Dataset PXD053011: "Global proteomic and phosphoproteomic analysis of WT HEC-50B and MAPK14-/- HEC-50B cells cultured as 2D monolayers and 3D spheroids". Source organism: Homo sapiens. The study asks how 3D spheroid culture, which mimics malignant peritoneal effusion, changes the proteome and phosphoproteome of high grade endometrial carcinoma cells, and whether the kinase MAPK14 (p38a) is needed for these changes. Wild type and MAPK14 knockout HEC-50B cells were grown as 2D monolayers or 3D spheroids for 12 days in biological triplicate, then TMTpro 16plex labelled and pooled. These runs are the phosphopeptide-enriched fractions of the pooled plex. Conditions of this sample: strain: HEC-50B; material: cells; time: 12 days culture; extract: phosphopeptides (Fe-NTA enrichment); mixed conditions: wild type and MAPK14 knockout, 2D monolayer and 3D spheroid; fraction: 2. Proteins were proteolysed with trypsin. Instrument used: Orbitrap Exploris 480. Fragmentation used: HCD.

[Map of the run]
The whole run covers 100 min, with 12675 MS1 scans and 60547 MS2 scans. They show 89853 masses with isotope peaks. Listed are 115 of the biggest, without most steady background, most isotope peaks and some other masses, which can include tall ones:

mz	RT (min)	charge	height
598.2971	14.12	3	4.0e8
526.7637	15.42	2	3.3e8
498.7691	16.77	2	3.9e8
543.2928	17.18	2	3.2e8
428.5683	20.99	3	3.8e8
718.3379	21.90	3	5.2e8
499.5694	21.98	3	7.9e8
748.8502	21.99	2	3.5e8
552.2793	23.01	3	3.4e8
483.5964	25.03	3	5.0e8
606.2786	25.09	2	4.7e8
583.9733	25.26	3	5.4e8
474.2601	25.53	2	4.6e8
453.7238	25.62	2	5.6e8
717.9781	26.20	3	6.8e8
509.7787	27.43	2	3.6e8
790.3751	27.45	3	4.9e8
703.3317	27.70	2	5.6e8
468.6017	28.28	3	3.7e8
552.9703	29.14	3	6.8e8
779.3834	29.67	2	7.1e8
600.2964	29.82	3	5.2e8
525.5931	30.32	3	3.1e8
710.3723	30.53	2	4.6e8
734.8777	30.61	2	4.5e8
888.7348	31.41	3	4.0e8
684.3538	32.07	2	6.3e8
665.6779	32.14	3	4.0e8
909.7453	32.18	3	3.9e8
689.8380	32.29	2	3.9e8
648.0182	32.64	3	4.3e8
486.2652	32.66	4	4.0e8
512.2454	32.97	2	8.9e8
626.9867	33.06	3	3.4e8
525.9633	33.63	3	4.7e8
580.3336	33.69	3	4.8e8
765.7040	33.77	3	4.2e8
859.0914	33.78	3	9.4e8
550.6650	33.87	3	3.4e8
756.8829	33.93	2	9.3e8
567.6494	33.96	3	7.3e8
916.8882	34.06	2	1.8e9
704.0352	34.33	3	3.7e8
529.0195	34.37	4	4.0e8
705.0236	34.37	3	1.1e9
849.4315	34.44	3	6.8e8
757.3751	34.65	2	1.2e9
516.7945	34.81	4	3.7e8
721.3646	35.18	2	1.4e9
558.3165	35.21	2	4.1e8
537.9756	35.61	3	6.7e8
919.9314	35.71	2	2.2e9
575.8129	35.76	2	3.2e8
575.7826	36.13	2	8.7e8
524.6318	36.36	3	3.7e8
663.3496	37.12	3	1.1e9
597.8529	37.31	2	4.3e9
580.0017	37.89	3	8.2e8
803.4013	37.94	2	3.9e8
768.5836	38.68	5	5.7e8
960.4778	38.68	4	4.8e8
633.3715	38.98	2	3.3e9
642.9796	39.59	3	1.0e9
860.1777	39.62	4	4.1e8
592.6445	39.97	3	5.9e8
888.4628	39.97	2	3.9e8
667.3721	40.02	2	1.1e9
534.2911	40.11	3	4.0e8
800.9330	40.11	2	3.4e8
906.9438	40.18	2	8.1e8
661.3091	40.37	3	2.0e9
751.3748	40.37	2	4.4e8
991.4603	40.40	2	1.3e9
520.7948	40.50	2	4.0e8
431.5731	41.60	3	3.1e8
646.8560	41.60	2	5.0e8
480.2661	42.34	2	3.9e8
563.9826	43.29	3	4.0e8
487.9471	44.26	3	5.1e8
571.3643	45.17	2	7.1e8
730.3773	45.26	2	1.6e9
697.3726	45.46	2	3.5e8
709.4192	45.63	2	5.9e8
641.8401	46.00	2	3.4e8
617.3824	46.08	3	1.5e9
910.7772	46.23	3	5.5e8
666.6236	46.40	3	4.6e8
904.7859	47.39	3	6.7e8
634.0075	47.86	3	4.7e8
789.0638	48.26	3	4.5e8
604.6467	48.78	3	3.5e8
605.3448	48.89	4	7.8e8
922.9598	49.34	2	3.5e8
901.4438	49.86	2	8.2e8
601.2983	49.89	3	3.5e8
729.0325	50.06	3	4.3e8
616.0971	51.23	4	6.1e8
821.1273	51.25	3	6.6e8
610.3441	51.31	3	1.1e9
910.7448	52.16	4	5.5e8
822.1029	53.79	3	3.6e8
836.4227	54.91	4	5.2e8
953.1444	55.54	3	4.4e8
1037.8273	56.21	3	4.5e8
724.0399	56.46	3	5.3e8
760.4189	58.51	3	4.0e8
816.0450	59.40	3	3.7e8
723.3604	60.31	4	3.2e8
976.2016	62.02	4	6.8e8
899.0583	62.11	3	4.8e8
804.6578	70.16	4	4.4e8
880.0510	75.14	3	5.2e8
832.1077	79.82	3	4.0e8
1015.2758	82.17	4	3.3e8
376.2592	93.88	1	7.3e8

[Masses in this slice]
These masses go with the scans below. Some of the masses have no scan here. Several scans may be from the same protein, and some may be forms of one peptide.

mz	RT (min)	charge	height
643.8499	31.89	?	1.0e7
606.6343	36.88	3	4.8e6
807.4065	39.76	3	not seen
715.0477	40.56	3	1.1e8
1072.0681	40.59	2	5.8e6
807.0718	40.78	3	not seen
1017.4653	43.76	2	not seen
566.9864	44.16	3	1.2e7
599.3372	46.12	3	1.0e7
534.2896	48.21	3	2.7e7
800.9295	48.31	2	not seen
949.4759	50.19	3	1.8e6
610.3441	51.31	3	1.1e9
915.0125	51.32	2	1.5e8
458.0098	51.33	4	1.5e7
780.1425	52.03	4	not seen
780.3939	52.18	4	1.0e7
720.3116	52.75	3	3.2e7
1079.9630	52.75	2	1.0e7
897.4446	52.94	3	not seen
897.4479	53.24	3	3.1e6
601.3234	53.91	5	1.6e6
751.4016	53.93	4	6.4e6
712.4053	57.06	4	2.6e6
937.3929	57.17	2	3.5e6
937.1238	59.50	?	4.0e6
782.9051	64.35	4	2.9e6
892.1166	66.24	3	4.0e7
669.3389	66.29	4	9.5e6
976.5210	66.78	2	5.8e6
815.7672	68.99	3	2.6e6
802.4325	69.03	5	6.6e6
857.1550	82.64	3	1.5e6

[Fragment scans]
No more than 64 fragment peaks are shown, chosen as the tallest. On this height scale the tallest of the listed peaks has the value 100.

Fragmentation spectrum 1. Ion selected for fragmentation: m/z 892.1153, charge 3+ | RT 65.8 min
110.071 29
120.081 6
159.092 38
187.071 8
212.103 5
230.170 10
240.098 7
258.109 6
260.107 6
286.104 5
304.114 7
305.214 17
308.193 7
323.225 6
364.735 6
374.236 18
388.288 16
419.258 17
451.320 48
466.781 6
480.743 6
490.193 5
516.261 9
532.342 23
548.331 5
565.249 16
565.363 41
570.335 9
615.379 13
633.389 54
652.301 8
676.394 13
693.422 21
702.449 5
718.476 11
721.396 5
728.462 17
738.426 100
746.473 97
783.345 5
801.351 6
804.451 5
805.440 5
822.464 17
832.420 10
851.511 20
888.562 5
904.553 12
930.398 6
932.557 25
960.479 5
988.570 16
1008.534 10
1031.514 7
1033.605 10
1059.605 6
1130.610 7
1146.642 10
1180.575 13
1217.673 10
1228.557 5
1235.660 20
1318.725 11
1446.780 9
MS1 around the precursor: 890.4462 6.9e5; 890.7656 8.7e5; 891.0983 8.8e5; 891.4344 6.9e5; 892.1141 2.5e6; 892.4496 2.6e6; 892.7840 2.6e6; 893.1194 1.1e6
Marked peaks: y6 = 570.335 | y8 = 738.426 | y9 = 851.511 | y10 = 988.570 | y11 = 1059.605 | y12 = 1146.642 | y13 = 1217.673 | y14 = 1318.725 | y15 = 1446.780 | b4 = 801.351 | b5 = 930.398 | b8 = 1228.557 | y8-NH3 = 721.396 | b3-H2O = 652.301 | b4-H2O = 783.345 | b5-H3PO4 = 832.420 | b6-H3PO4 = 960.479 | b7-H3PO4 = 1031.514 | internal-TMEQ = 490.193 | H immonium = 110.071 | intact tag = 305.214
Peptide candidates:
1. (+304.21)-S(+79.97)PTMEQAVQTASAHLPAPAAVGR (0.99)
Protein: Protein LSM14 homolog A (LSM14A, Q8ND56)

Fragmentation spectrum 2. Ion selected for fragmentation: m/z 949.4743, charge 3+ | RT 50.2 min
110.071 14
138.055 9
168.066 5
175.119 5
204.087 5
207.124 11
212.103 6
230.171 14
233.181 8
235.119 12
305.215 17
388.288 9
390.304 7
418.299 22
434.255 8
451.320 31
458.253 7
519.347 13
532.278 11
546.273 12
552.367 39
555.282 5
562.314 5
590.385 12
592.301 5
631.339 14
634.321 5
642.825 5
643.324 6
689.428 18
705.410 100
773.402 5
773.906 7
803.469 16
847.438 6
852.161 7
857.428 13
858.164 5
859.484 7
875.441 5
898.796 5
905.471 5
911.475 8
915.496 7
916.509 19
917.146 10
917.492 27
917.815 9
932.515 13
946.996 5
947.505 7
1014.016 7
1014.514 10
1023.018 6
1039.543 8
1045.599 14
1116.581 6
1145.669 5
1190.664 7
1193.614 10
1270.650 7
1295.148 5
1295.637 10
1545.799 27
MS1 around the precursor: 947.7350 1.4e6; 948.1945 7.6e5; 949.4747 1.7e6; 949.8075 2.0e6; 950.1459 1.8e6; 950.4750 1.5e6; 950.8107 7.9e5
Marked peaks: y1 = 451.320 | y2 = 552.367 | y3 = 689.428 | y4 = 803.469 | y5 = 932.515 | y6 = 1045.599 | b1 = 418.299 | b2 = 519.347 | b3 = 590.385 | b4 = 705.410 | b6 = 859.484 | b7 = 916.509 | a1 = 390.304 | internal-PGG = 212.103 | H immonium = 110.071 | intact tag = 305.215
Peptide candidates:
1. (+304.21)-LTADPGGSS(+79.97)ETSSQVLENHTK(+304.21) (0.25)
2. (+304.21)-LTADPGGSSETSS(+79.97)QVLENHTK(+304.21) (0.20)
3. (+304.21)-LTADPGGS(+79.97)SETSSQVLENHTK(+304.21) (0.20)
4. (+304.21)-LTADPGGSSETS(+79.97)SQVLENHTK(+304.21) (0.20)
The site of the modification is ambiguous.
Protein: DNA repair protein complementing XP-C cells (XPC, Q01831)

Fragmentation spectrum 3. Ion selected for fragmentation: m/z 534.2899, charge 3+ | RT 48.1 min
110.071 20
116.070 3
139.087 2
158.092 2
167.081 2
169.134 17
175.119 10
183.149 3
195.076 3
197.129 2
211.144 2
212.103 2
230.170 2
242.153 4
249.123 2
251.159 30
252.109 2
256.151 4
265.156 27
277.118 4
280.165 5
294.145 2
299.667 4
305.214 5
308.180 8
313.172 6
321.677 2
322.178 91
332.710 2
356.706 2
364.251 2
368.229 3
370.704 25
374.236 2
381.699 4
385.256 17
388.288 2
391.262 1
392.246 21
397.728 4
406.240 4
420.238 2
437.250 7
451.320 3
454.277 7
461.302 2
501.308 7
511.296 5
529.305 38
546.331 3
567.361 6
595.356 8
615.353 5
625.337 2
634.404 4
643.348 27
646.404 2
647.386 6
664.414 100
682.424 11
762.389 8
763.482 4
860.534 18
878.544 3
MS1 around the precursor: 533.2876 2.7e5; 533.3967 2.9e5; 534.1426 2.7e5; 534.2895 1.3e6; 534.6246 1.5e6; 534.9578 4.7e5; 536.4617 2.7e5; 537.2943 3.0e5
Marked peaks: y1 = 175.119 | y3 = 385.256 | y6 = 762.389 | y6^2+ = 381.699 | b1 = 392.246 | b2 = 529.305 | b2^2+ = 265.156 | b3 = 643.348 | b3^2+ = 322.178 | b4^2+ = 370.704 | b5^2+ = 420.238 | y1-NH3 = 158.092 | y3-NH3 = 368.229 | y4-H3PO4 = 454.277 | y5-H3PO4 = 567.361 | y6-H3PO4 = 664.414 | y6-H3PO4^2+ = 332.710 | y7-H3PO4 = 763.482 | y8-H3PO4 = 860.534 | b2-H2O = 511.296 | b2-H2O^2+ = 256.151 | b3-H2O = 625.337 | b3-H2O^2+ = 313.172 | a1 = 364.251 | a2 = 501.308 | a3 = 615.353 | internal-PV-CO = 169.134 | internal-PL-CO = 183.149 | internal-PV = 197.129 | internal-PL = 211.144 | internal-NP = 212.103 | internal-HN = 252.109 | H immonium = 110.071 | intact tag = 305.214
Peptide candidates:
1. (+304.21)-SHNPVPLS(+79.97)PLR (0.99)
Protein: Rap guanine nucleotide exchange factor 3 (RAPGEF3, O95398)

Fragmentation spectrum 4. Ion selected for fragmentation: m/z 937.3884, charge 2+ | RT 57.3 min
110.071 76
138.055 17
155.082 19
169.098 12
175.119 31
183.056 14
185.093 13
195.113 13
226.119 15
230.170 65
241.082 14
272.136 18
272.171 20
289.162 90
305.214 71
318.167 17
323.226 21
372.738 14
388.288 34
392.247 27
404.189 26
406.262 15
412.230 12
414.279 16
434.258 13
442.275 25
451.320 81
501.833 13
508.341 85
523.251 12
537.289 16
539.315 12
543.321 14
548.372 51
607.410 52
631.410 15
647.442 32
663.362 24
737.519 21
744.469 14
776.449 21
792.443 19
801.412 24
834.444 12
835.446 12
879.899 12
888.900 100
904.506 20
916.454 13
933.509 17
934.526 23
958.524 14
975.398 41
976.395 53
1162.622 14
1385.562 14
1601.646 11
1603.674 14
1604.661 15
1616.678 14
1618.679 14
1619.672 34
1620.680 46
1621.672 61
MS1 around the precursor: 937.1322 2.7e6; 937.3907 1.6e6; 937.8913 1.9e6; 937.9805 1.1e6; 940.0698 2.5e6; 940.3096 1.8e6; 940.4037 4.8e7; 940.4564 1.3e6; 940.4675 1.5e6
Marked peaks: y1 = 175.119 | y2 = 289.162 | y3 = 404.189 | b1 = 392.247 | b2 = 539.315 | b4 = 801.412 | y2-NH3 = 272.136 | y8-H3PO4 = 975.398 | intact tag = 305.214
Peptide candidates:
1. (+304.21)-SFFDNIS(+79.97)C(+57.02)DDNR (0.99)
Protein: Protein LSM14 homolog A (LSM14A, Q8ND56)

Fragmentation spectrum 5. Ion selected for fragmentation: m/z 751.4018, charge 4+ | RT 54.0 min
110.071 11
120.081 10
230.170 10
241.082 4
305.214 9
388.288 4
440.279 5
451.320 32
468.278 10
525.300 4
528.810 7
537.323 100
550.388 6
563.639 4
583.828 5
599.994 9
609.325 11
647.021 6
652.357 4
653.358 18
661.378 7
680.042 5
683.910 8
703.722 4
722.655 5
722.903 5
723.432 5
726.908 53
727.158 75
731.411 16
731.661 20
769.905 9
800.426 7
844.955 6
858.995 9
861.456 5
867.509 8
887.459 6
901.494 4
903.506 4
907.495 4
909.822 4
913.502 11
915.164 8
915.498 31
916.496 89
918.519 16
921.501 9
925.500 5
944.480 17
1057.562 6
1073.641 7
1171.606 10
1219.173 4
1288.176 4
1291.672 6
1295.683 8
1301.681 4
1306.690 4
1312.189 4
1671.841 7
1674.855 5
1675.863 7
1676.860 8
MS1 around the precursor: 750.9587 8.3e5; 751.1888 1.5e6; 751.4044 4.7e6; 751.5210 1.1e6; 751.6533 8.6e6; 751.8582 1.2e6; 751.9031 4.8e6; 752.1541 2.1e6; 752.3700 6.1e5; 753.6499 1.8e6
Marked peaks: y1 = 451.320 | y4 = 723.432 | y7 = 1073.641 | y7^2+ = 537.323 | y14^2+ = 916.496 | b1 = 468.278 | b2 = 525.300 | b3 = 653.358 | b4 = 800.426 | b5 = 887.459 | b6 = 944.480 | b7 = 1057.562 | b8 = 1171.606 | b12^2+ = 769.905 | y7-NH3^2+ = 528.810 | y10-H3PO4^2+ = 683.910 | y14-H3PO4^2+ = 867.509 | y14-H2O^2+ = 907.495 | y21-H3PO4^2+ = 1219.173 | a1 = 440.279 | precursor-H3PO4^4+ = 726.908 | F immonium = 120.081 | intact tag = 305.214 | precursor-H3PO4^4+ 13C = 727.158
Peptide candidates:
1. (+304.21)-YGQFSGLNPGGRPIT(+79.97)PPRNSAK(+304.21) (0.99)
Protein: Serine/threonine-protein phosphatase PP1-alpha catalytic subunit (PPP1CA, P62136)

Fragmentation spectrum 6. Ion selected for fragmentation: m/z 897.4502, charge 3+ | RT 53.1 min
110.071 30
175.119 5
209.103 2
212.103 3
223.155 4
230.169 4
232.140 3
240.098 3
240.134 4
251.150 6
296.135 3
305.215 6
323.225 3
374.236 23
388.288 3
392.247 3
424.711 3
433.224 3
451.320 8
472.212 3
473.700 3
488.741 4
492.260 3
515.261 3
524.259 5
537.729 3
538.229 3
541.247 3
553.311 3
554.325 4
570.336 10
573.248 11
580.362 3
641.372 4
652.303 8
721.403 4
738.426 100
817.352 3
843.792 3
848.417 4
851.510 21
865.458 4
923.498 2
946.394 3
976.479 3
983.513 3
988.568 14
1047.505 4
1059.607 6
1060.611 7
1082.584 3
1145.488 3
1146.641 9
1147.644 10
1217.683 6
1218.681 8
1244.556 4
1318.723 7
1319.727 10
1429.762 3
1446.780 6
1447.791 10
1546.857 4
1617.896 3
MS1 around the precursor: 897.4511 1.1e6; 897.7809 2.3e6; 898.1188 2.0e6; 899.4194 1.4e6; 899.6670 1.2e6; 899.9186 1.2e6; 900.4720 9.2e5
Compared with scan 1, the neutral mass is about 16.00 Da heavier. Recurring here: that scan's y8, y9, y10, y11, y12, y13, y14 and y15. Shifted by that mass: scan 1's b4 to 817.352, b5 to 946.394, b8 to 1244.556.
Marked peaks: y1 = 175.119 | y2 = 232.140 | y6 = 570.336 | y7 = 641.372 | y8 = 738.426 | y9 = 851.510 | y10 = 988.568 | y11 = 1059.607 | y12 = 1146.641 | y13 = 1217.683 | y14 = 1318.723 | y15 = 1446.780 | b1 = 472.212 | b4 = 817.352 | b5 = 946.394 | b7 = 1145.488 | b8 = 1244.556 | y6-NH3 = 553.311 | y8-NH3 = 721.403 | y15-NH3 = 1429.762 | b3-H2O = 652.303 | b5-H3PO4 = 848.417 | b6-H3PO4 = 976.479 | b7-H3PO4 = 1047.505 | internal-AH = 209.103 | internal-HL-CO = 223.155 | internal-APA = 240.134 | internal-HL = 251.150 | internal-SAH = 296.135 | H immonium = 110.071 | intact tag = 305.215 | y11 13C = 1060.611 | y12 13C = 1147.644 | y13 13C = 1218.681 | y14 13C = 1319.727 | y15 13C = 1447.791
Peptide candidates:
1. (+304.21)-S(+79.97)PTM(+15.99)EQAVQTASAHLPAPAAVGR (0.99)
Protein: Protein LSM14 homolog A (LSM14A, Q8ND56)

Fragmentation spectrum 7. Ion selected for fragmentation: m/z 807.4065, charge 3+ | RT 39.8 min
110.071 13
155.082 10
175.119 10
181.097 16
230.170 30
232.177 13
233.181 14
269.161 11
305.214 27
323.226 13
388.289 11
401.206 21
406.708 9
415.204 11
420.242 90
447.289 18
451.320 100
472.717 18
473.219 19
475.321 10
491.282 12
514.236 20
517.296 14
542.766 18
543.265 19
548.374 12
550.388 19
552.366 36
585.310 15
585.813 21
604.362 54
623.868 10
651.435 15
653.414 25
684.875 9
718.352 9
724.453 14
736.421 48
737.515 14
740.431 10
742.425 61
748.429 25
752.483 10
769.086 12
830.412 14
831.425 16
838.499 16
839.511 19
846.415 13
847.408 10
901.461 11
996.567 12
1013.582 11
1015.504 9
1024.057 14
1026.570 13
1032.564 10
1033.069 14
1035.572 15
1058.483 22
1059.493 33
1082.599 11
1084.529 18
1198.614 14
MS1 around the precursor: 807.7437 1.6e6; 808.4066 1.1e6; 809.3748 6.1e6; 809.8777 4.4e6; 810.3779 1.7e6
Marked peaks: y1 = 451.320 | y2 = 552.366 | y3 = 653.414 | y4 = 724.453 | y5 = 838.499 | y7 = 996.567 | b1 = 420.242 | b2 = 517.296 | b6 = 901.461 | b7 = 1015.504 | b8-H3PO4 = 1084.529 | intact tag = 305.214
Peptide candidates:
1. (+304.21)-DPPSEANS(+79.97)IQSANATTK(+304.21) picked at isotope +1 (0.98)
Protein: RING1 and YY1-binding protein (RYBP, Q8N488)

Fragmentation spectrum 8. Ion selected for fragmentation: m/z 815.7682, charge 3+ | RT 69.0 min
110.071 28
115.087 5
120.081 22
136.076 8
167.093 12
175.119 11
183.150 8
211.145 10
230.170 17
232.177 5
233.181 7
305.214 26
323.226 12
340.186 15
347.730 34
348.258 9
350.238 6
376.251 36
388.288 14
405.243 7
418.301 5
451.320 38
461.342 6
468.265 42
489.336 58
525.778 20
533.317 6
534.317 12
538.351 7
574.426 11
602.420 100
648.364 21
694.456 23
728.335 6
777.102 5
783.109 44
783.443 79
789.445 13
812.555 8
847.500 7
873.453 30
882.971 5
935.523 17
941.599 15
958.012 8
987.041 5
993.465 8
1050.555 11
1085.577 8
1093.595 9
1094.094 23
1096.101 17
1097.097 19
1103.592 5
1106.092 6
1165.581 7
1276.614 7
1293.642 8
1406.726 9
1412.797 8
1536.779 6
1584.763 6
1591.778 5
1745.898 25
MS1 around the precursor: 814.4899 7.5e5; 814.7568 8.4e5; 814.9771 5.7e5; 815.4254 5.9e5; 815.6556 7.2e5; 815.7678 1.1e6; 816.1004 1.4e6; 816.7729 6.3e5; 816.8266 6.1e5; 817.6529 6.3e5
Marked peaks: y1 = 451.320 | y3 = 694.456 | y3^2+ = 347.730 | y4^2+ = 405.243 | b1 = 376.251 | b2 = 489.336 | b3 = 602.420 | b5 = 812.555 | b6 = 941.599 | b10 = 1412.797 | y6-H3PO4 = 935.523 | y6-H3PO4^2+ = 468.265 | y7-H3PO4 = 1050.555 | y7-H3PO4^2+ = 525.778 | y8-H3PO4 = 1165.581 | y9-H3PO4 = 1293.642 | y10-H3PO4 = 1406.726 | y13-H3PO4 = 1745.898 | y13-H3PO4^2+ = 873.453 | a1 = 348.258 | a2 = 461.342 | a3 = 574.426 | precursor-H3PO4^3+ = 783.109 | internal-LP-CO = 183.150 | internal-LP = 211.145 | internal-PLE = 340.186 | intact tag = 305.214 | precursor-H3PO4^3+ 13C = 783.443
Peptide candidates:
1. (+304.21)-ALLPLELQDDGS(+79.97)DSRK(+304.21) (0.99)
Protein: Vacuolar protein sorting-associated protein 72 homolog (VPS72, Q15906)

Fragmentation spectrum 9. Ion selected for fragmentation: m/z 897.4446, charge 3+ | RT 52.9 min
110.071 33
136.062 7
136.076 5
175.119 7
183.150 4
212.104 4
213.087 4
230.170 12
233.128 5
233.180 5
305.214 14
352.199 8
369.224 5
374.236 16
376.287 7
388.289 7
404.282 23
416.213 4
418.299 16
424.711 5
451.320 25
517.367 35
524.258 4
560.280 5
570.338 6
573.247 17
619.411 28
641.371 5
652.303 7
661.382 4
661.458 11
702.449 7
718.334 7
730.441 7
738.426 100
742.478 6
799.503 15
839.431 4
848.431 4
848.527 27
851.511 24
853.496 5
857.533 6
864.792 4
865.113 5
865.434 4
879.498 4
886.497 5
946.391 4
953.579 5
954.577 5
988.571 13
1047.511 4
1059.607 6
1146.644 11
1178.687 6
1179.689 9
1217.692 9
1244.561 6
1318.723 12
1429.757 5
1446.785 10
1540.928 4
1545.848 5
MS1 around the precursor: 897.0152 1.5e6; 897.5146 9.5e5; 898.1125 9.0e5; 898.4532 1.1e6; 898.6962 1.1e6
The same precursor as scan 6 and at about the same time. Shared peaks include scan 6's y7, y8, y9, y10, y11, y12, y14 and y15.
Marked peaks: y1 = 175.119 | y6 = 570.338 | y7 = 641.371 | y8 = 738.426 | y9 = 851.511 | y10 = 988.571 | y11 = 1059.607 | y12 = 1146.644 | y14 = 1318.723 | y15 = 1446.785 | y16 = 1545.848 | b5 = 946.391 | b8 = 1244.561 | y15-NH3 = 1429.757 | b3-H2O = 652.303 | b7-H3PO4 = 1047.511 | precursor-H3PO4^3+ = 864.792 | H immonium = 110.071 | intact tag = 305.214
Peptide candidates:
1. (+304.21)-S(+79.97)PTM(+15.99)EQAVQTASAHLPAPAAVGR (0.99)
Protein: Protein LSM14 homolog A (LSM14A, Q8ND56)

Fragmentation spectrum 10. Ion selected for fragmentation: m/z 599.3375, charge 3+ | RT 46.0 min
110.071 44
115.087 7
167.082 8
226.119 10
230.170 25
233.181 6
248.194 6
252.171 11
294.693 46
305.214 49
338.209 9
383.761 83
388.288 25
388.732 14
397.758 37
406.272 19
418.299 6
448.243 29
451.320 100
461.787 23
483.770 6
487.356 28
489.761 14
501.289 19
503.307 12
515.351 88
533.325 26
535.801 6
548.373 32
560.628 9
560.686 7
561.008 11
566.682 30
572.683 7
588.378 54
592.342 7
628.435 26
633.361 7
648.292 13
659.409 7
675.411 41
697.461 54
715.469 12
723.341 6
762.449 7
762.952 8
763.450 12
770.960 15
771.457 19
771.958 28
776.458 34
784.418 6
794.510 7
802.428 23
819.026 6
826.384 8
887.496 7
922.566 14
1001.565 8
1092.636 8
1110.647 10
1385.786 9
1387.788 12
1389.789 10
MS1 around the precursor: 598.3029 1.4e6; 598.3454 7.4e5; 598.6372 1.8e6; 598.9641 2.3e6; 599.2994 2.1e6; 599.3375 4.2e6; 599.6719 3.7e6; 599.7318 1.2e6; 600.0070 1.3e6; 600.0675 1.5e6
Marked peaks: y1 = 451.320 | y2 = 588.378 | y2^2+ = 294.693 | y3 = 675.411 | y3^2+ = 338.209 | y4 = 776.458 | y4^2+ = 388.732 | y6 = 1001.565 | y6^2+ = 501.289 | b2 = 515.351 | b3 = 628.435 | y5-NH3 = 887.496 | y7-H3PO4^2+ = 535.801 | y8-H3PO4^2+ = 592.342 | b4-H3PO4 = 697.461 | b5-H3PO4 = 794.510 | b6-H3PO4 = 922.566 | b8-H3PO4 = 1110.647 | a2 = 487.356 | precursor-H3PO4^3+ = 566.682 | internal-PQ = 226.119 | H immonium = 110.071 | intact tag = 305.214
Peptide candidates:
1. (+304.21)-PLIS(+79.97)PQTSHK(+304.21) (0.99)
Protein: PDZ domain-containing protein 2 (PDZD2, O15018)

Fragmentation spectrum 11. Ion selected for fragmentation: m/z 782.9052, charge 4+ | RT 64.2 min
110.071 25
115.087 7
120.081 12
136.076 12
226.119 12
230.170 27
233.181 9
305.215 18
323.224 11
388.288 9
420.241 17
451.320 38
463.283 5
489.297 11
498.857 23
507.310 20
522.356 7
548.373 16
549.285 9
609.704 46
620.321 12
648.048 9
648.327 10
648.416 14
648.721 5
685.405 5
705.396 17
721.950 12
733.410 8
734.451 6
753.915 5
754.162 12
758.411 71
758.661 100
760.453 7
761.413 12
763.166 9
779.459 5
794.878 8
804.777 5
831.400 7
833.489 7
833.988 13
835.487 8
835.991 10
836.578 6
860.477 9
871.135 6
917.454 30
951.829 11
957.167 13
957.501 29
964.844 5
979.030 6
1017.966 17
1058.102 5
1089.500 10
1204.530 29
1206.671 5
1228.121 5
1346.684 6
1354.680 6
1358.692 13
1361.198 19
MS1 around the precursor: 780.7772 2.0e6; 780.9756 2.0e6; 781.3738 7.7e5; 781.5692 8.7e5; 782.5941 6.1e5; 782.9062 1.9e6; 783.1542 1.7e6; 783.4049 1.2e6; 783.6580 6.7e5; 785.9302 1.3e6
Marked peaks: y1 = 451.320 | y3^2+ = 498.857 | y6^2+ = 648.416 | y7^2+ = 721.950 | y8^2+ = 779.459 | y10^3+ = 609.704 | y11^3+ = 648.048 | y13^3+ = 705.396 | b1 = 420.241 | b2 = 549.285 | b3 = 620.321 | b4 = 733.410 | y18-NH3^2+ = 1346.684 | b6-H3PO4 = 917.454 | b8-H3PO4 = 1089.500 | b9-H3PO4 = 1204.530 | b12-H3PO4^2+ = 794.878 | b16-H3PO4^2+ = 1017.966 | precursor-H3PO4^4+ = 758.411 | F immonium = 120.081 | intact tag = 305.215 | precursor-H3PO4^4+ 13C = 758.661
Peptide candidates:
1. (+304.21)-DEALS(+79.97)DGDDLRDFPSDLK(+304.21)K(+304.21) (0.99)
Protein: DNA repair protein complementing XP-C cells (XPC, Q01831)

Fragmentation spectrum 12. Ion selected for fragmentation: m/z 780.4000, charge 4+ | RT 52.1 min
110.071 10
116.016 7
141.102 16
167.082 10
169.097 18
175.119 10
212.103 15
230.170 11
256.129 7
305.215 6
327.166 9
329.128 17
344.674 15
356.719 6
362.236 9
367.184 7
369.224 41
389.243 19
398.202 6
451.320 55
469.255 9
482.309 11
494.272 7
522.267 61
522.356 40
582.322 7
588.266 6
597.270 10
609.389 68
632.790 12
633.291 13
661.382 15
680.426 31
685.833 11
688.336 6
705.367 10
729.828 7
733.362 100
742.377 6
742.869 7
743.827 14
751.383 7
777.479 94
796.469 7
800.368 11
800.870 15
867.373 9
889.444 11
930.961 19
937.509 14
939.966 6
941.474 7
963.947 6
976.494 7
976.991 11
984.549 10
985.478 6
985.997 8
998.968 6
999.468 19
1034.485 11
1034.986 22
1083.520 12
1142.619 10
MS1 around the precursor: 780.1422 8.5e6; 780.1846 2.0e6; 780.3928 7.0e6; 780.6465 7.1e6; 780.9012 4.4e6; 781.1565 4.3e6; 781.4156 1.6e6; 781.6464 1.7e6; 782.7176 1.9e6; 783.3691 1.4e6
Marked peaks: y1 = 451.320 | y2 = 522.356 | y3 = 609.389 | y4 = 680.426 | y5 = 777.479 | y5^2+ = 389.243 | y6 = 937.509 | y6^2+ = 469.255 | b1 = 362.236 | b2 = 522.267 | b4 = 733.362 | b11^2+ = 743.827 | b12^2+ = 800.368 | b16^2+ = 998.968 | b17^2+ = 1034.485 | b8-H3PO4 = 1083.520 | b12-H3PO4^2+ = 751.383 | a2 = 494.272 | a4 = 705.367 | internal-PA-CO = 141.102 | internal-PA = 169.097 | internal-PN = 212.103 | internal-PAS = 256.129 | internal-PTQ = 327.166 | internal-C(+57.02)PA = 329.128 | internal-PTQA = 398.202 | internal-PTQAAI = 582.322 | H immonium = 110.071 | intact tag = 305.215 | b12^2+ 13C = 800.870 | b16^2+ 13C = 999.468 | b17^2+ 13C = 1034.986
Peptide candidates:
1. (+304.21)-GC(+57.02)PNPPSS(+79.97)PAHLPTQAAIC(+57.02)PASAK(+304.21) picked at isotope +1 (0.70)
2. (+304.21)-GC(+57.02)PNPPS(+79.97)SPAHLPTQAAIC(+57.02)PASAK(+304.21) picked at isotope +1 (0.20)
The site of the modification is ambiguous.
Protein: PDZ domain-containing protein 2 (PDZD2, O15018)

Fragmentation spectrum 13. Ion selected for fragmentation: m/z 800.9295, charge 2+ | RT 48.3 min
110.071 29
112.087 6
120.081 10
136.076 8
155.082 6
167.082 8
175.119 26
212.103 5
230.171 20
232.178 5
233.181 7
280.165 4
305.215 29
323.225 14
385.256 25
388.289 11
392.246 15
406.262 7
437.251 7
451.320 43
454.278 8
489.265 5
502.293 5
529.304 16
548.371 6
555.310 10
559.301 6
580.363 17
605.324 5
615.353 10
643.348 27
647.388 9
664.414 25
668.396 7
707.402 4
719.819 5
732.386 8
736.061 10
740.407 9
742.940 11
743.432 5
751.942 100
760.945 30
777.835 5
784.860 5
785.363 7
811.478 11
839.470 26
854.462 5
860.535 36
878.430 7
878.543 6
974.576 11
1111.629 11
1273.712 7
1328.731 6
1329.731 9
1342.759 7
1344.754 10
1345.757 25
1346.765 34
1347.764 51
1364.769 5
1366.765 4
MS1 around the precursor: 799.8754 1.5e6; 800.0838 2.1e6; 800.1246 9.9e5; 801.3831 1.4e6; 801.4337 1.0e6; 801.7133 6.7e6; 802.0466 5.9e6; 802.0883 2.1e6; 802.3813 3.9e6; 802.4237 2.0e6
Same neutral mass as scan 3, at another charge and at about the same time. Shared peaks include that scan's b1, b2, b3, y1 and y3.
Marked peaks: y1 = 175.119 | y3 = 385.256 | b1 = 392.246 | b2 = 529.304 | b3 = 643.348 | b4 = 740.407 | b5 = 839.470 | y4-H3PO4 = 454.278 | y6-H3PO4 = 664.414 | y8-H3PO4 = 860.535 | y9-H3PO4 = 974.576 | y10-H3PO4 = 1111.629 | a3 = 615.353 | a5 = 811.478 | precursor-H3PO4^2+ = 751.942 | internal-NP = 212.103 | H immonium = 110.071 | R-NH3 immonium = 112.087 | intact tag = 305.215
Peptide candidates:
1. (+304.21)-SHNPVPLS(+79.97)PLR (0.99)
Protein: Rap guanine nucleotide exchange factor 3 (RAPGEF3, O95398)

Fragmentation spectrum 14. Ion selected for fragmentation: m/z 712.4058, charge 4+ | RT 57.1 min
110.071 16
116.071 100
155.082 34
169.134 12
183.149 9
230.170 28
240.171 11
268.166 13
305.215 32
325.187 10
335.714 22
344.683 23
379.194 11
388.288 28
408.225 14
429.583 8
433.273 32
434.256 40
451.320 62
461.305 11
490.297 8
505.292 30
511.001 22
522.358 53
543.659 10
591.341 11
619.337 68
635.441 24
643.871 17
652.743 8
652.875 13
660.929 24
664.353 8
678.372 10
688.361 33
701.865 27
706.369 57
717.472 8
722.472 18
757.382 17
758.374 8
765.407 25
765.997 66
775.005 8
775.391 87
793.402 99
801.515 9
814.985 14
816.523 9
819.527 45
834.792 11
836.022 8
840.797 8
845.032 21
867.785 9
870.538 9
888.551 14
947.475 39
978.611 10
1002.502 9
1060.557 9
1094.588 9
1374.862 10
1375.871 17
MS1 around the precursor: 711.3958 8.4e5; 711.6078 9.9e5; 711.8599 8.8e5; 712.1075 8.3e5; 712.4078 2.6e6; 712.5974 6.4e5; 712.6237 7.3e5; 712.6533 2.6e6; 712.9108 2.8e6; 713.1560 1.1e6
Marked peaks: y1 = 451.320 | y2 = 522.358 | y3 = 635.441 | y4 = 722.472 | y5 = 819.527 | y9^2+ = 814.985 | y9^3+ = 543.659 | b1 = 434.256 | b2 = 505.292 | b3 = 619.337 | b4 = 706.369 | b5 = 793.402 | b7 = 947.475 | b8 = 1060.557 | y5-H2O = 801.515 | y6-H3PO4 = 888.551 | y7-H3PO4^2+ = 660.929 | y8-H3PO4^2+ = 717.472 | y9-H3PO4^2+ = 765.997 | y10-H3PO4^2+ = 816.523 | y11-H3PO4^2+ = 845.032 | y14-H3PO4^2+ = 978.611 | b4-H2O = 688.361 | b5-H2O = 775.391 | a3 = 591.341 | a4 = 678.372 | a5 = 765.407 | internal-PG = 155.082 | internal-PGL = 268.166 | internal-PGLG = 325.187 | intact tag = 305.215
Peptide candidates:
1. (+304.21)-EANSSPGLGTPLK(+304.21)S(+79.97)PSLAK(+304.21) (0.90)
Protein: PDZ domain-containing protein 2 (PDZD2, O15018)

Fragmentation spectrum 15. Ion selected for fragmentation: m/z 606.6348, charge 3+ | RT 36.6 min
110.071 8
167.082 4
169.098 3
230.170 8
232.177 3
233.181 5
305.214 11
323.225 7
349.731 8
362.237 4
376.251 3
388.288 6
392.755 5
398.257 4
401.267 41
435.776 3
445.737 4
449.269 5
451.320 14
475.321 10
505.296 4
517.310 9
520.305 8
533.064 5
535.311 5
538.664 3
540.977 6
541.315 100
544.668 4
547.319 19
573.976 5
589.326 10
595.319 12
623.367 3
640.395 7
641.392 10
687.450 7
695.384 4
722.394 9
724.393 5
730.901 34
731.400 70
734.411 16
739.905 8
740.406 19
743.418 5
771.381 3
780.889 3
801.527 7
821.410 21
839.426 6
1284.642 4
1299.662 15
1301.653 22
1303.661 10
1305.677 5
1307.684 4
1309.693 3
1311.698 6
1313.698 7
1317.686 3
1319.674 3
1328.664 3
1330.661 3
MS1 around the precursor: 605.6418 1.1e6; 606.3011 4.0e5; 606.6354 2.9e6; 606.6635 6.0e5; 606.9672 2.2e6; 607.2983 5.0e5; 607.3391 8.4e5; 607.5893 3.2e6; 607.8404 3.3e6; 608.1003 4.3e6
Marked peaks: y1 = 451.320 | y4 = 801.527 | y4^2+ = 401.267 | b1 = 362.237 | b2 = 449.269 | b3 = 520.305 | y3-NH3 = 687.450 | y4-NH3^2+ = 392.755 | y5-H3PO4^2+ = 435.776 | y6-H3PO4^2+ = 517.310 | b4-H3PO4 = 589.326 | precursor-H3PO4^3+ = 573.976 | intact tag = 305.214
Peptide candidates:
1. (+304.21)-GSAS(+79.97)YS(+79.97)PPRK(+304.21) (0.98)
Protein: Protein POLR1D, isoform 2 (POLR1D, P0DPB5)

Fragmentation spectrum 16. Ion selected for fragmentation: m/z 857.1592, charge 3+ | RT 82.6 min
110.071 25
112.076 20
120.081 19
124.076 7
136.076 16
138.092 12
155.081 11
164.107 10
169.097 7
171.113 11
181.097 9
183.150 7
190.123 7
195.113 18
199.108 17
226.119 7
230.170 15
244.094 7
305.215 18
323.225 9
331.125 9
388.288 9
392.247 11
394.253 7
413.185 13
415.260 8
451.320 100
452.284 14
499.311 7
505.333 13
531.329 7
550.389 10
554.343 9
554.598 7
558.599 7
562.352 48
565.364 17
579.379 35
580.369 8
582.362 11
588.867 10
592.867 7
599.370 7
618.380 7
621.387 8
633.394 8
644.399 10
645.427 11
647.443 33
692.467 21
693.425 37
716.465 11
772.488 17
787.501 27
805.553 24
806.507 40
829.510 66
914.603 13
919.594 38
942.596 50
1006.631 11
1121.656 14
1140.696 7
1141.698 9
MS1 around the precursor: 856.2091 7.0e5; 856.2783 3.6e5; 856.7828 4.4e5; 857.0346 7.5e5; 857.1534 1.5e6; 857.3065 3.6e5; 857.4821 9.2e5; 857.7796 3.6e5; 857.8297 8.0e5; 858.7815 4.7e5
Marked peaks: y1 = 451.320 | y2 = 550.389 | y3 = 647.443 | b1 = 392.247 | b2 = 505.333 | b3 = 562.352 | b5 = 772.488 | b6 = 829.510 | b7 = 942.596 | b9 = 1140.696 | y4-H3PO4 = 716.465 | y5-H3PO4 = 787.501 | y5-H3PO4^2+ = 394.253 | a7 = 914.603 | intact tag = 305.215 | b9 13C = 1141.698
Peptide candidates:
1. (+304.21)-SLGPLGIPTPTMTLAS(+79.97)PVK(+304.21) picked at isotope +1 (0.90)
Protein: PDZ domain-containing protein 2 (PDZD2, O15018)

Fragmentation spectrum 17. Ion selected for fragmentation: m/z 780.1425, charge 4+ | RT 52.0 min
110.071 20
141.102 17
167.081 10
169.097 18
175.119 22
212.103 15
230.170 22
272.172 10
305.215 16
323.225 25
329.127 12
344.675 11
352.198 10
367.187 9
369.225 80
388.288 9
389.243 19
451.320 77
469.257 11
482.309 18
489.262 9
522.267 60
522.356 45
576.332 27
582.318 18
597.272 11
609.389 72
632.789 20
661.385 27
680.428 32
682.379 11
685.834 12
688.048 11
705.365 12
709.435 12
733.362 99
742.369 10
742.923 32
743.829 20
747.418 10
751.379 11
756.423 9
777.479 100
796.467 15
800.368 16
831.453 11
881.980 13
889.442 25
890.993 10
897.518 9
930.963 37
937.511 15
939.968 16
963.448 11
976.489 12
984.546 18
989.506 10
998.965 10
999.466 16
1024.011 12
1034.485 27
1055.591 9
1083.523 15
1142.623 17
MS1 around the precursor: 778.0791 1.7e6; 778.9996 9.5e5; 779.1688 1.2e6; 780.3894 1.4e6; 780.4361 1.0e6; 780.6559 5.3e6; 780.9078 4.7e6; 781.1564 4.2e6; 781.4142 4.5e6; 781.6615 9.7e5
Marked peaks: y1 = 451.320 | y2 = 522.356 | y3 = 609.389 | y4 = 680.428 | y5 = 777.479 | y5^2+ = 389.243 | y6 = 937.511 | y6^2+ = 469.257 | b2 = 522.267 | b4 = 733.362 | b11^2+ = 743.829 | b12^2+ = 800.368 | b15^2+ = 963.448 | b16^2+ = 998.965 | b17^2+ = 1034.485 | b8-H3PO4 = 1083.523 | b12-H3PO4^2+ = 751.379 | a4 = 705.365 | internal-PA-CO = 141.102 | internal-PA = 169.097 | internal-PN = 212.103 | internal-C(+57.02)PA = 329.127 | H immonium = 110.071 | intact tag = 305.215 | b16^2+ 13C = 999.466
Peptide candidates:
1. (+304.21)-GC(+57.02)PNPPSS(+79.97)PAHLPTQAAIC(+57.02)PASAK(+304.21) (0.75)
2. (+304.21)-GC(+57.02)PNPPS(+79.97)SPAHLPTQAAIC(+57.02)PASAK(+304.21) (0.25)
The site of the modification is ambiguous.
Protein: PDZ domain-containing protein 2 (PDZD2, O15018)

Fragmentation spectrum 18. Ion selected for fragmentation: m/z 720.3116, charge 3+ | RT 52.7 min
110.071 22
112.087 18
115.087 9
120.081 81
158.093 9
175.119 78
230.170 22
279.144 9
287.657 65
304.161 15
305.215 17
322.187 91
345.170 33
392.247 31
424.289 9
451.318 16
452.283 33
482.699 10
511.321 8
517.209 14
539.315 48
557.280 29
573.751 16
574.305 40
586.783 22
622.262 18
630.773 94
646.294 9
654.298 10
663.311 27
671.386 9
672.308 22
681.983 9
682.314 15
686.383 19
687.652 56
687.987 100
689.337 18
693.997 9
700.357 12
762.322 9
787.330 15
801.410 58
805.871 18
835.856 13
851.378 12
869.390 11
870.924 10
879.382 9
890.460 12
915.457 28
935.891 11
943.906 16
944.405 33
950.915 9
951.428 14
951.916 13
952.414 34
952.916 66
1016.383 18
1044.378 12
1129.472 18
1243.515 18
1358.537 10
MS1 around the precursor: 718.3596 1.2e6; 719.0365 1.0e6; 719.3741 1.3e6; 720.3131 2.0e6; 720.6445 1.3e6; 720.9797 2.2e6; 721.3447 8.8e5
Against scan 4, the neutral mass is about 285.15 Da heavier. The peaks in common include scan 4's b1, b2, b4 and y1. Moved by the same mass: that scan's y2 to 574.305 (y4 here), y3 to 689.337 (y5 here).
Marked peaks: y1 = 175.119 | y2 = 304.161 | y4 = 574.305 | y4^2+ = 287.657 | y5 = 689.337 | y5^2+ = 345.170 | y7^2+ = 482.699 | b1 = 392.247 | b2 = 539.315 | b3 = 686.383 | b4 = 801.410 | b5 = 915.457 | y1-NH3 = 158.093 | y4-NH3 = 557.280 | y4-NH3^2+ = 279.144 | y5-NH3 = 672.308 | y6-NH3 = 787.330 | y8-H3PO4^2+ = 517.209 | y9-H3PO4^2+ = 573.751 | y10-H3PO4^2+ = 630.773 | a2 = 511.321 | precursor-H3PO4^3+ = 687.652 | R-NH3 immonium = 112.087 | F immonium = 120.081 | intact tag = 305.215 | precursor-H3PO4^3+ 13C = 687.987
Peptide candidates:
1. (+304.21)-SFFDNIS(+79.97)C(+57.02)DDNRER (0.99)
Protein: Protein LSM14 homolog A (LSM14A, Q8ND56)

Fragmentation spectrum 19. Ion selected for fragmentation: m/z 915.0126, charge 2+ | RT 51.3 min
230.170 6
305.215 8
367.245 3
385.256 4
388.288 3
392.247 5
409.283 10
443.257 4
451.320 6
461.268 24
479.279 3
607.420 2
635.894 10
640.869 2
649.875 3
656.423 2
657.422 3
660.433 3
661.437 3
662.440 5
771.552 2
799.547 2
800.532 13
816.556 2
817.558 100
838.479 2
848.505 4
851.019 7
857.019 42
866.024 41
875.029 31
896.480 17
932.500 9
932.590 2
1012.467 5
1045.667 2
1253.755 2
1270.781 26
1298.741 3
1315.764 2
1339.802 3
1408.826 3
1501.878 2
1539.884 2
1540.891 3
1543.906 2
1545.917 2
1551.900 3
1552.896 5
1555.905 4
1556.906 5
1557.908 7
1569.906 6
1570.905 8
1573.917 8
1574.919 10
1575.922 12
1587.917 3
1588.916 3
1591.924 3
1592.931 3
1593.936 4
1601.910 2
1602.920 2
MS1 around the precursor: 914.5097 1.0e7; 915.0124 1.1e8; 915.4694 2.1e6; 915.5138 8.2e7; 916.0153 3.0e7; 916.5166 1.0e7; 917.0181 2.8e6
Marked peaks: y1 = 451.320 | y2 = 607.420 | y4 = 817.558 | y5 = 932.590 | y6 = 1045.667 | y8 = 1270.781 | y8^2+ = 635.894 | b1 = 392.247 | b6 = 1012.467 | y4-H2O = 799.547 | y4-NH3 = 800.532 | y8-NH3 = 1253.755 | y9-H3PO4 = 1339.802 | b2-H3PO4 = 461.268 | b9-H3PO4^2+ = 640.869 | precursor-H3PO4^2+ = 866.024 | internal-PLR = 367.245 | intact tag = 305.215
Peptide candidates:
1. (+304.21)-SS(+79.97)PQLDPLRK(+304.21) (0.99)
Protein: Protein LSM14 homolog A (LSM14A, Q8ND56)

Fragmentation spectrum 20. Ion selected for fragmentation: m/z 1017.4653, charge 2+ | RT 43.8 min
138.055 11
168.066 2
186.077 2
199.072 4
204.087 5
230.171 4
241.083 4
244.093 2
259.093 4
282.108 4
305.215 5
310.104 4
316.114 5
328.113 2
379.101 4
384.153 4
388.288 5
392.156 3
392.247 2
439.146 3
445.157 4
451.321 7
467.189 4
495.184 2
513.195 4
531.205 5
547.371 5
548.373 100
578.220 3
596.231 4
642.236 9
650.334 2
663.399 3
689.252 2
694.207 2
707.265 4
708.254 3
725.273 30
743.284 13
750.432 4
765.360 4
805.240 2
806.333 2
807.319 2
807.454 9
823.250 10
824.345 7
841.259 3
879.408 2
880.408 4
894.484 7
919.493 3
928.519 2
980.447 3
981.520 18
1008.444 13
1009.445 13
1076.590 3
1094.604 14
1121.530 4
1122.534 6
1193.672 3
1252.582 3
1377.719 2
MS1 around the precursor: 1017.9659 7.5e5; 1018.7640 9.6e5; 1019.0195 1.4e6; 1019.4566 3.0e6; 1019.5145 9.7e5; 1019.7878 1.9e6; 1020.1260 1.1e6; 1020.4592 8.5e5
Marked peaks: y1 = 451.321 | y2 = 548.373 | y3 = 663.399 | y4 = 750.432 | y5 = 807.454 | y6 = 894.484 | y7 = 981.520 | y8 = 1094.604 | y9 = 1193.672 | b2 = 259.093 | b3 = 316.114 | b4 = 445.157 | b7 = 841.259 | y8-H2O = 1076.590 | b2-H2O = 241.083 | b6-H3PO4 = 642.236 | b7-H3PO4 = 743.284 | b7-H2O = 823.250 | intact tag = 305.215
Peptide candidates:
1. (+42.01)-SEGES(+79.97)QTVLSSGSDPK(+304.21) (0.95)
Protein: Nuclear receptor-binding protein (NRBP1, Q9UHY1)

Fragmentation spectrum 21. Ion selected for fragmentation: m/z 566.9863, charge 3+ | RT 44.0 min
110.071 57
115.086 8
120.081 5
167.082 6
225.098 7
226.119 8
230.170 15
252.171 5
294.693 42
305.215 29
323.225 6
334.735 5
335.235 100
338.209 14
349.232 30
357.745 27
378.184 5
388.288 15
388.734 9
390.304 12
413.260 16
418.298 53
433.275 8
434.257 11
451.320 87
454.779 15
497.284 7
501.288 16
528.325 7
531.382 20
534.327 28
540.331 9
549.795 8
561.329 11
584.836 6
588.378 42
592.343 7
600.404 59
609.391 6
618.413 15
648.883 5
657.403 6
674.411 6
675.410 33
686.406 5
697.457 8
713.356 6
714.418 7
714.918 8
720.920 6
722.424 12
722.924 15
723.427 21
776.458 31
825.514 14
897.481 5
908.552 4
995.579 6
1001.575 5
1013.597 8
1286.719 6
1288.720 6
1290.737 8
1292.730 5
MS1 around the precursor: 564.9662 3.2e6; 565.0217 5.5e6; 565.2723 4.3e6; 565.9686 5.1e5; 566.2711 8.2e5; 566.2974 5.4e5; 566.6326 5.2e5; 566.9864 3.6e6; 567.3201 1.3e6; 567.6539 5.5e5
Relative to scan 10, the neutral mass is about 97.05 Da lighter. Recurring here: that scan's y2, y2^2+, y3, y3^2+, y4, y4^2+, y6 and y6^2+. Moved by the same mass: that scan's b2 to 418.298 (b1 here), b3 to 531.382 (b2 here).
Marked peaks: y1 = 451.320 | y2 = 588.378 | y2^2+ = 294.693 | y3 = 675.410 | y3^2+ = 338.209 | y4 = 776.458 | y4^2+ = 388.734 | y6 = 1001.575 | y6^2+ = 501.288 | b1 = 418.298 | b2 = 531.382 | y3-H2O = 657.403 | y8-H3PO4^2+ = 592.343 | b3-H3PO4 = 600.404 | b4-H3PO4 = 697.457 | b5-H3PO4 = 825.514 | b7-H3PO4 = 1013.597 | a1 = 390.304 | precursor-H3PO4^3+ = 534.327 | internal-SH = 225.098 | internal-PQ = 226.119 | H immonium = 110.071 | intact tag = 305.215
Peptide candidates:
1. (+304.21)-LIS(+79.97)PQTSHK(+304.21) (0.99)
Protein: PDZ domain-containing protein 2 (PDZD2, O15018)

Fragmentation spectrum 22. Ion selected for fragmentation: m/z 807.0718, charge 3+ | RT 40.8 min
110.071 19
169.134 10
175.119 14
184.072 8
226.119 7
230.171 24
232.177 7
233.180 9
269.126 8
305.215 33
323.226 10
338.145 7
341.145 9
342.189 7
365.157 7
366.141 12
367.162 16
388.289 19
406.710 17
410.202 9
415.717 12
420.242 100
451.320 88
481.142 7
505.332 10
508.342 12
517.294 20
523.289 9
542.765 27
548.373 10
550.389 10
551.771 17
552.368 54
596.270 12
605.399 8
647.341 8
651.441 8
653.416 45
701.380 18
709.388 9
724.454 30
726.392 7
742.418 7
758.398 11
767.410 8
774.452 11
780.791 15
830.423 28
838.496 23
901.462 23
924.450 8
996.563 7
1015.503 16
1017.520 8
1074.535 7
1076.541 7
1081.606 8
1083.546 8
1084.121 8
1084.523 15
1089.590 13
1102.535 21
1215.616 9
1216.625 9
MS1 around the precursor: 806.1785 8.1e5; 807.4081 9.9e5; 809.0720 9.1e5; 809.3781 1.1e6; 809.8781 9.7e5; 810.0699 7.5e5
Marked peaks: y1 = 451.320 | y2 = 552.368 | y3 = 653.416 | y4 = 724.454 | y5 = 838.496 | y7 = 1076.541 | b1 = 420.242 | b2 = 517.294 | b4 = 701.380 | b5 = 830.423 | b6 = 901.462 | b7 = 1015.503 | b8 = 1102.535 | b9 = 1215.616 | b8-H2O = 1084.523 | a8 = 1074.535 | internal-QS(+79.97)AN = 481.142 | internal-PPSEAN = 596.270 | intact tag = 305.215 | b9 13C = 1216.625
Peptide candidates:
1. (+304.21)-DPPSEANSIQS(+79.97)ANATTK(+304.21) (0.95)
Protein: RING1 and YY1-binding protein (RYBP, Q8N488)

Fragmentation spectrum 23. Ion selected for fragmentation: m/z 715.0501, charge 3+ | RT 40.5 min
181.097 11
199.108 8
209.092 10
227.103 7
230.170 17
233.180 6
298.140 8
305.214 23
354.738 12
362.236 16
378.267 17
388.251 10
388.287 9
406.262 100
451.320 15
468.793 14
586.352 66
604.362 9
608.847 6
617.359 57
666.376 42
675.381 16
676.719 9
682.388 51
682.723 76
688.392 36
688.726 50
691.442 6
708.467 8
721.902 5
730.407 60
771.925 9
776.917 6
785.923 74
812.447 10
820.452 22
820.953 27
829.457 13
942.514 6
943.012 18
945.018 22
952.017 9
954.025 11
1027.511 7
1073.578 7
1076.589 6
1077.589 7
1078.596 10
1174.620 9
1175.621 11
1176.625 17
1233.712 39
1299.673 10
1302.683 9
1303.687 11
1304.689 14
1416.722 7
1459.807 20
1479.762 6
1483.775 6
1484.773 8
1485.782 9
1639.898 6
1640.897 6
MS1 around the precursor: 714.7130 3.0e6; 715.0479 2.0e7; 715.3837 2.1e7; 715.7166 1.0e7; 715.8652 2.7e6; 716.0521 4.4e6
Marked peaks: y1 = 451.320 | y3 = 708.467 | y3^2+ = 354.738 | y5^2+ = 468.793 | y8 = 1233.712 | y8^2+ = 617.359 | y10 = 1459.807 | y10^2+ = 730.407 | b1 = 406.262 | y3-NH3 = 691.442 | y8-NH3^2+ = 608.847 | y11-H3PO4^2+ = 771.925 | y12-H3PO4 = 1639.898 | y12-H3PO4^2+ = 820.452 | b3-H3PO4 = 586.352 | b5-H3PO4 = 812.447 | a1 = 378.267 | precursor-H3PO4^3+ = 682.388 | internal-PE-CO = 199.108 | internal-PE-H2O = 209.092 | internal-PE = 227.103 | internal-EPA = 298.140 | intact tag = 305.214 | precursor-H3PO4^3+ 13C = 682.723 | y12-H3PO4^2+ 13C = 820.953 | y12-H3PO4 13C = 1640.897
Peptide candidates:
1. (+304.21)-TPT(+79.97)PEPAEVETRK(+304.21) (0.99)
Protein: Nuclear receptor-binding protein (NRBP1, Q9UHY1)

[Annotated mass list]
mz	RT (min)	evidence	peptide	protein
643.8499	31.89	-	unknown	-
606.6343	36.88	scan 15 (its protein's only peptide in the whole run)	(+304.21)-GSAS(+79.97)YS(+79.97)PPRK(+304.21)	POLR1D (rests on one peptide)
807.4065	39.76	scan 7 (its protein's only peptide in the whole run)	(+304.21)-DPPSEANS(+79.97)IQSANATTK(+304.21) picked at isotope +1	RYBP (rests on one peptide)
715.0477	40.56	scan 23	(+304.21)-TPT(+79.97)PEPAEVETRK(+304.21)	NRBP1
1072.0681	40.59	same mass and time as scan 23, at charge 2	(+304.21)-TPT(+79.97)PEPAEVETRK(+304.21)	NRBP1
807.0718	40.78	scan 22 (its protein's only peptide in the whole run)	(+304.21)-DPPSEANSIQS(+79.97)ANATTK(+304.21)	RYBP (rests on one peptide)
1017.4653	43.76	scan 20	(+42.01)-SEGES(+79.97)QTVLSSGSDPK(+304.21)	NRBP1
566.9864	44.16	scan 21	(+304.21)-LIS(+79.97)PQTSHK(+304.21)	PDZD2
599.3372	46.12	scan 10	(+304.21)-PLIS(+79.97)PQTSHK(+304.21)	PDZD2
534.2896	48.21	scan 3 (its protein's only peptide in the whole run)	(+304.21)-SHNPVPLS(+79.97)PLR	RAPGEF3 (rests on one peptide)
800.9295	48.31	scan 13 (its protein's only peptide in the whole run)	(+304.21)-SHNPVPLS(+79.97)PLR	RAPGEF3 (rests on one peptide)
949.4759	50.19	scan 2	(+304.21)-LTADPGGSS(+79.97)ETSSQVLENHTK(+304.21) (site uncertain)	XPC
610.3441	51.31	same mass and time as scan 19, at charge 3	(+304.21)-SS(+79.97)PQLDPLRK(+304.21)	LSM14A
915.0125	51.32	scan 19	(+304.21)-SS(+79.97)PQLDPLRK(+304.21)	LSM14A
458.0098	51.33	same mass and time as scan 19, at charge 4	(+304.21)-SS(+79.97)PQLDPLRK(+304.21)	LSM14A
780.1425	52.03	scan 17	(+304.21)-GC(+57.02)PNPPSS(+79.97)PAHLPTQAAIC(+57.02)PASAK(+304.21) (site uncertain)	PDZD2
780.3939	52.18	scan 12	(+304.21)-GC(+57.02)PNPPSS(+79.97)PAHLPTQAAIC(+57.02)PASAK(+304.21) picked at isotope +1 (site uncertain)	PDZD2
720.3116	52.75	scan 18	(+304.21)-SFFDNIS(+79.97)C(+57.02)DDNRER	LSM14A
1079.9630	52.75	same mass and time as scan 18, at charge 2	(+304.21)-SFFDNIS(+79.97)C(+57.02)DDNRER	LSM14A
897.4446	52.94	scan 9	(+304.21)-S(+79.97)PTM(+15.99)EQAVQTASAHLPAPAAVGR	LSM14A
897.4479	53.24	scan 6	(+304.21)-S(+79.97)PTM(+15.99)EQAVQTASAHLPAPAAVGR	LSM14A
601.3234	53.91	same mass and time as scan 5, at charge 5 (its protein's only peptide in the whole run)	(+304.21)-YGQFSGLNPGGRPIT(+79.97)PPRNSAK(+304.21)	PPP1CA (rests on one peptide)
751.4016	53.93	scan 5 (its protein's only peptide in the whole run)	(+304.21)-YGQFSGLNPGGRPIT(+79.97)PPRNSAK(+304.21)	PPP1CA (rests on one peptide)
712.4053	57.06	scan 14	(+304.21)-EANSSPGLGTPLK(+304.21)S(+79.97)PSLAK(+304.21)	PDZD2
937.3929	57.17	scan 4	(+304.21)-SFFDNIS(+79.97)C(+57.02)DDNR	LSM14A
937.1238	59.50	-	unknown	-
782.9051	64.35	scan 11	(+304.21)-DEALS(+79.97)DGDDLRDFPSDLK(+304.21)K(+304.21)	XPC
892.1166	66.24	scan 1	(+304.21)-S(+79.97)PTMEQAVQTASAHLPAPAAVGR	LSM14A
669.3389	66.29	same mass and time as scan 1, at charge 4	(+304.21)-S(+79.97)PTMEQAVQTASAHLPAPAAVGR	LSM14A
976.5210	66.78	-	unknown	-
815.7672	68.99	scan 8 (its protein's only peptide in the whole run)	(+304.21)-ALLPLELQDDGS(+79.97)DSRK(+304.21)	VPS72 (rests on one peptide)
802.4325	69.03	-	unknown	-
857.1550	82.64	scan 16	(+304.21)-SLGPLGIPTPTMTLAS(+79.97)PVK(+304.21) picked at isotope +1	PDZD2

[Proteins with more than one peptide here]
- Scans 1, 4, 6, 9, 18 and 19: 4 peptides of Protein LSM14 homolog A (LSM14A, Q8ND56). These scans cover residues 182-214 and 368-381 of its 463 residues.
- Scans 2 and 11: 2 peptides of DNA repair protein complementing XP-C cells (XPC, Q01831). These scans cover residues 90-108 and 339-359 of its 940 residues.
- Scans 10, 12, 14, 16, 17 and 21: 5 peptides of PDZ domain-containing protein 2 (PDZD2, O15018). These scans cover residues 837-855, 1606-1629, 1916-1925 and 2445-2463 of its 2839 residues.
- Scans 20 and 23: 2 peptides of Nuclear receptor-binding protein (NRBP1, Q9UHY1). These scans cover residues 2-17 and 431-443 of its 535 residues.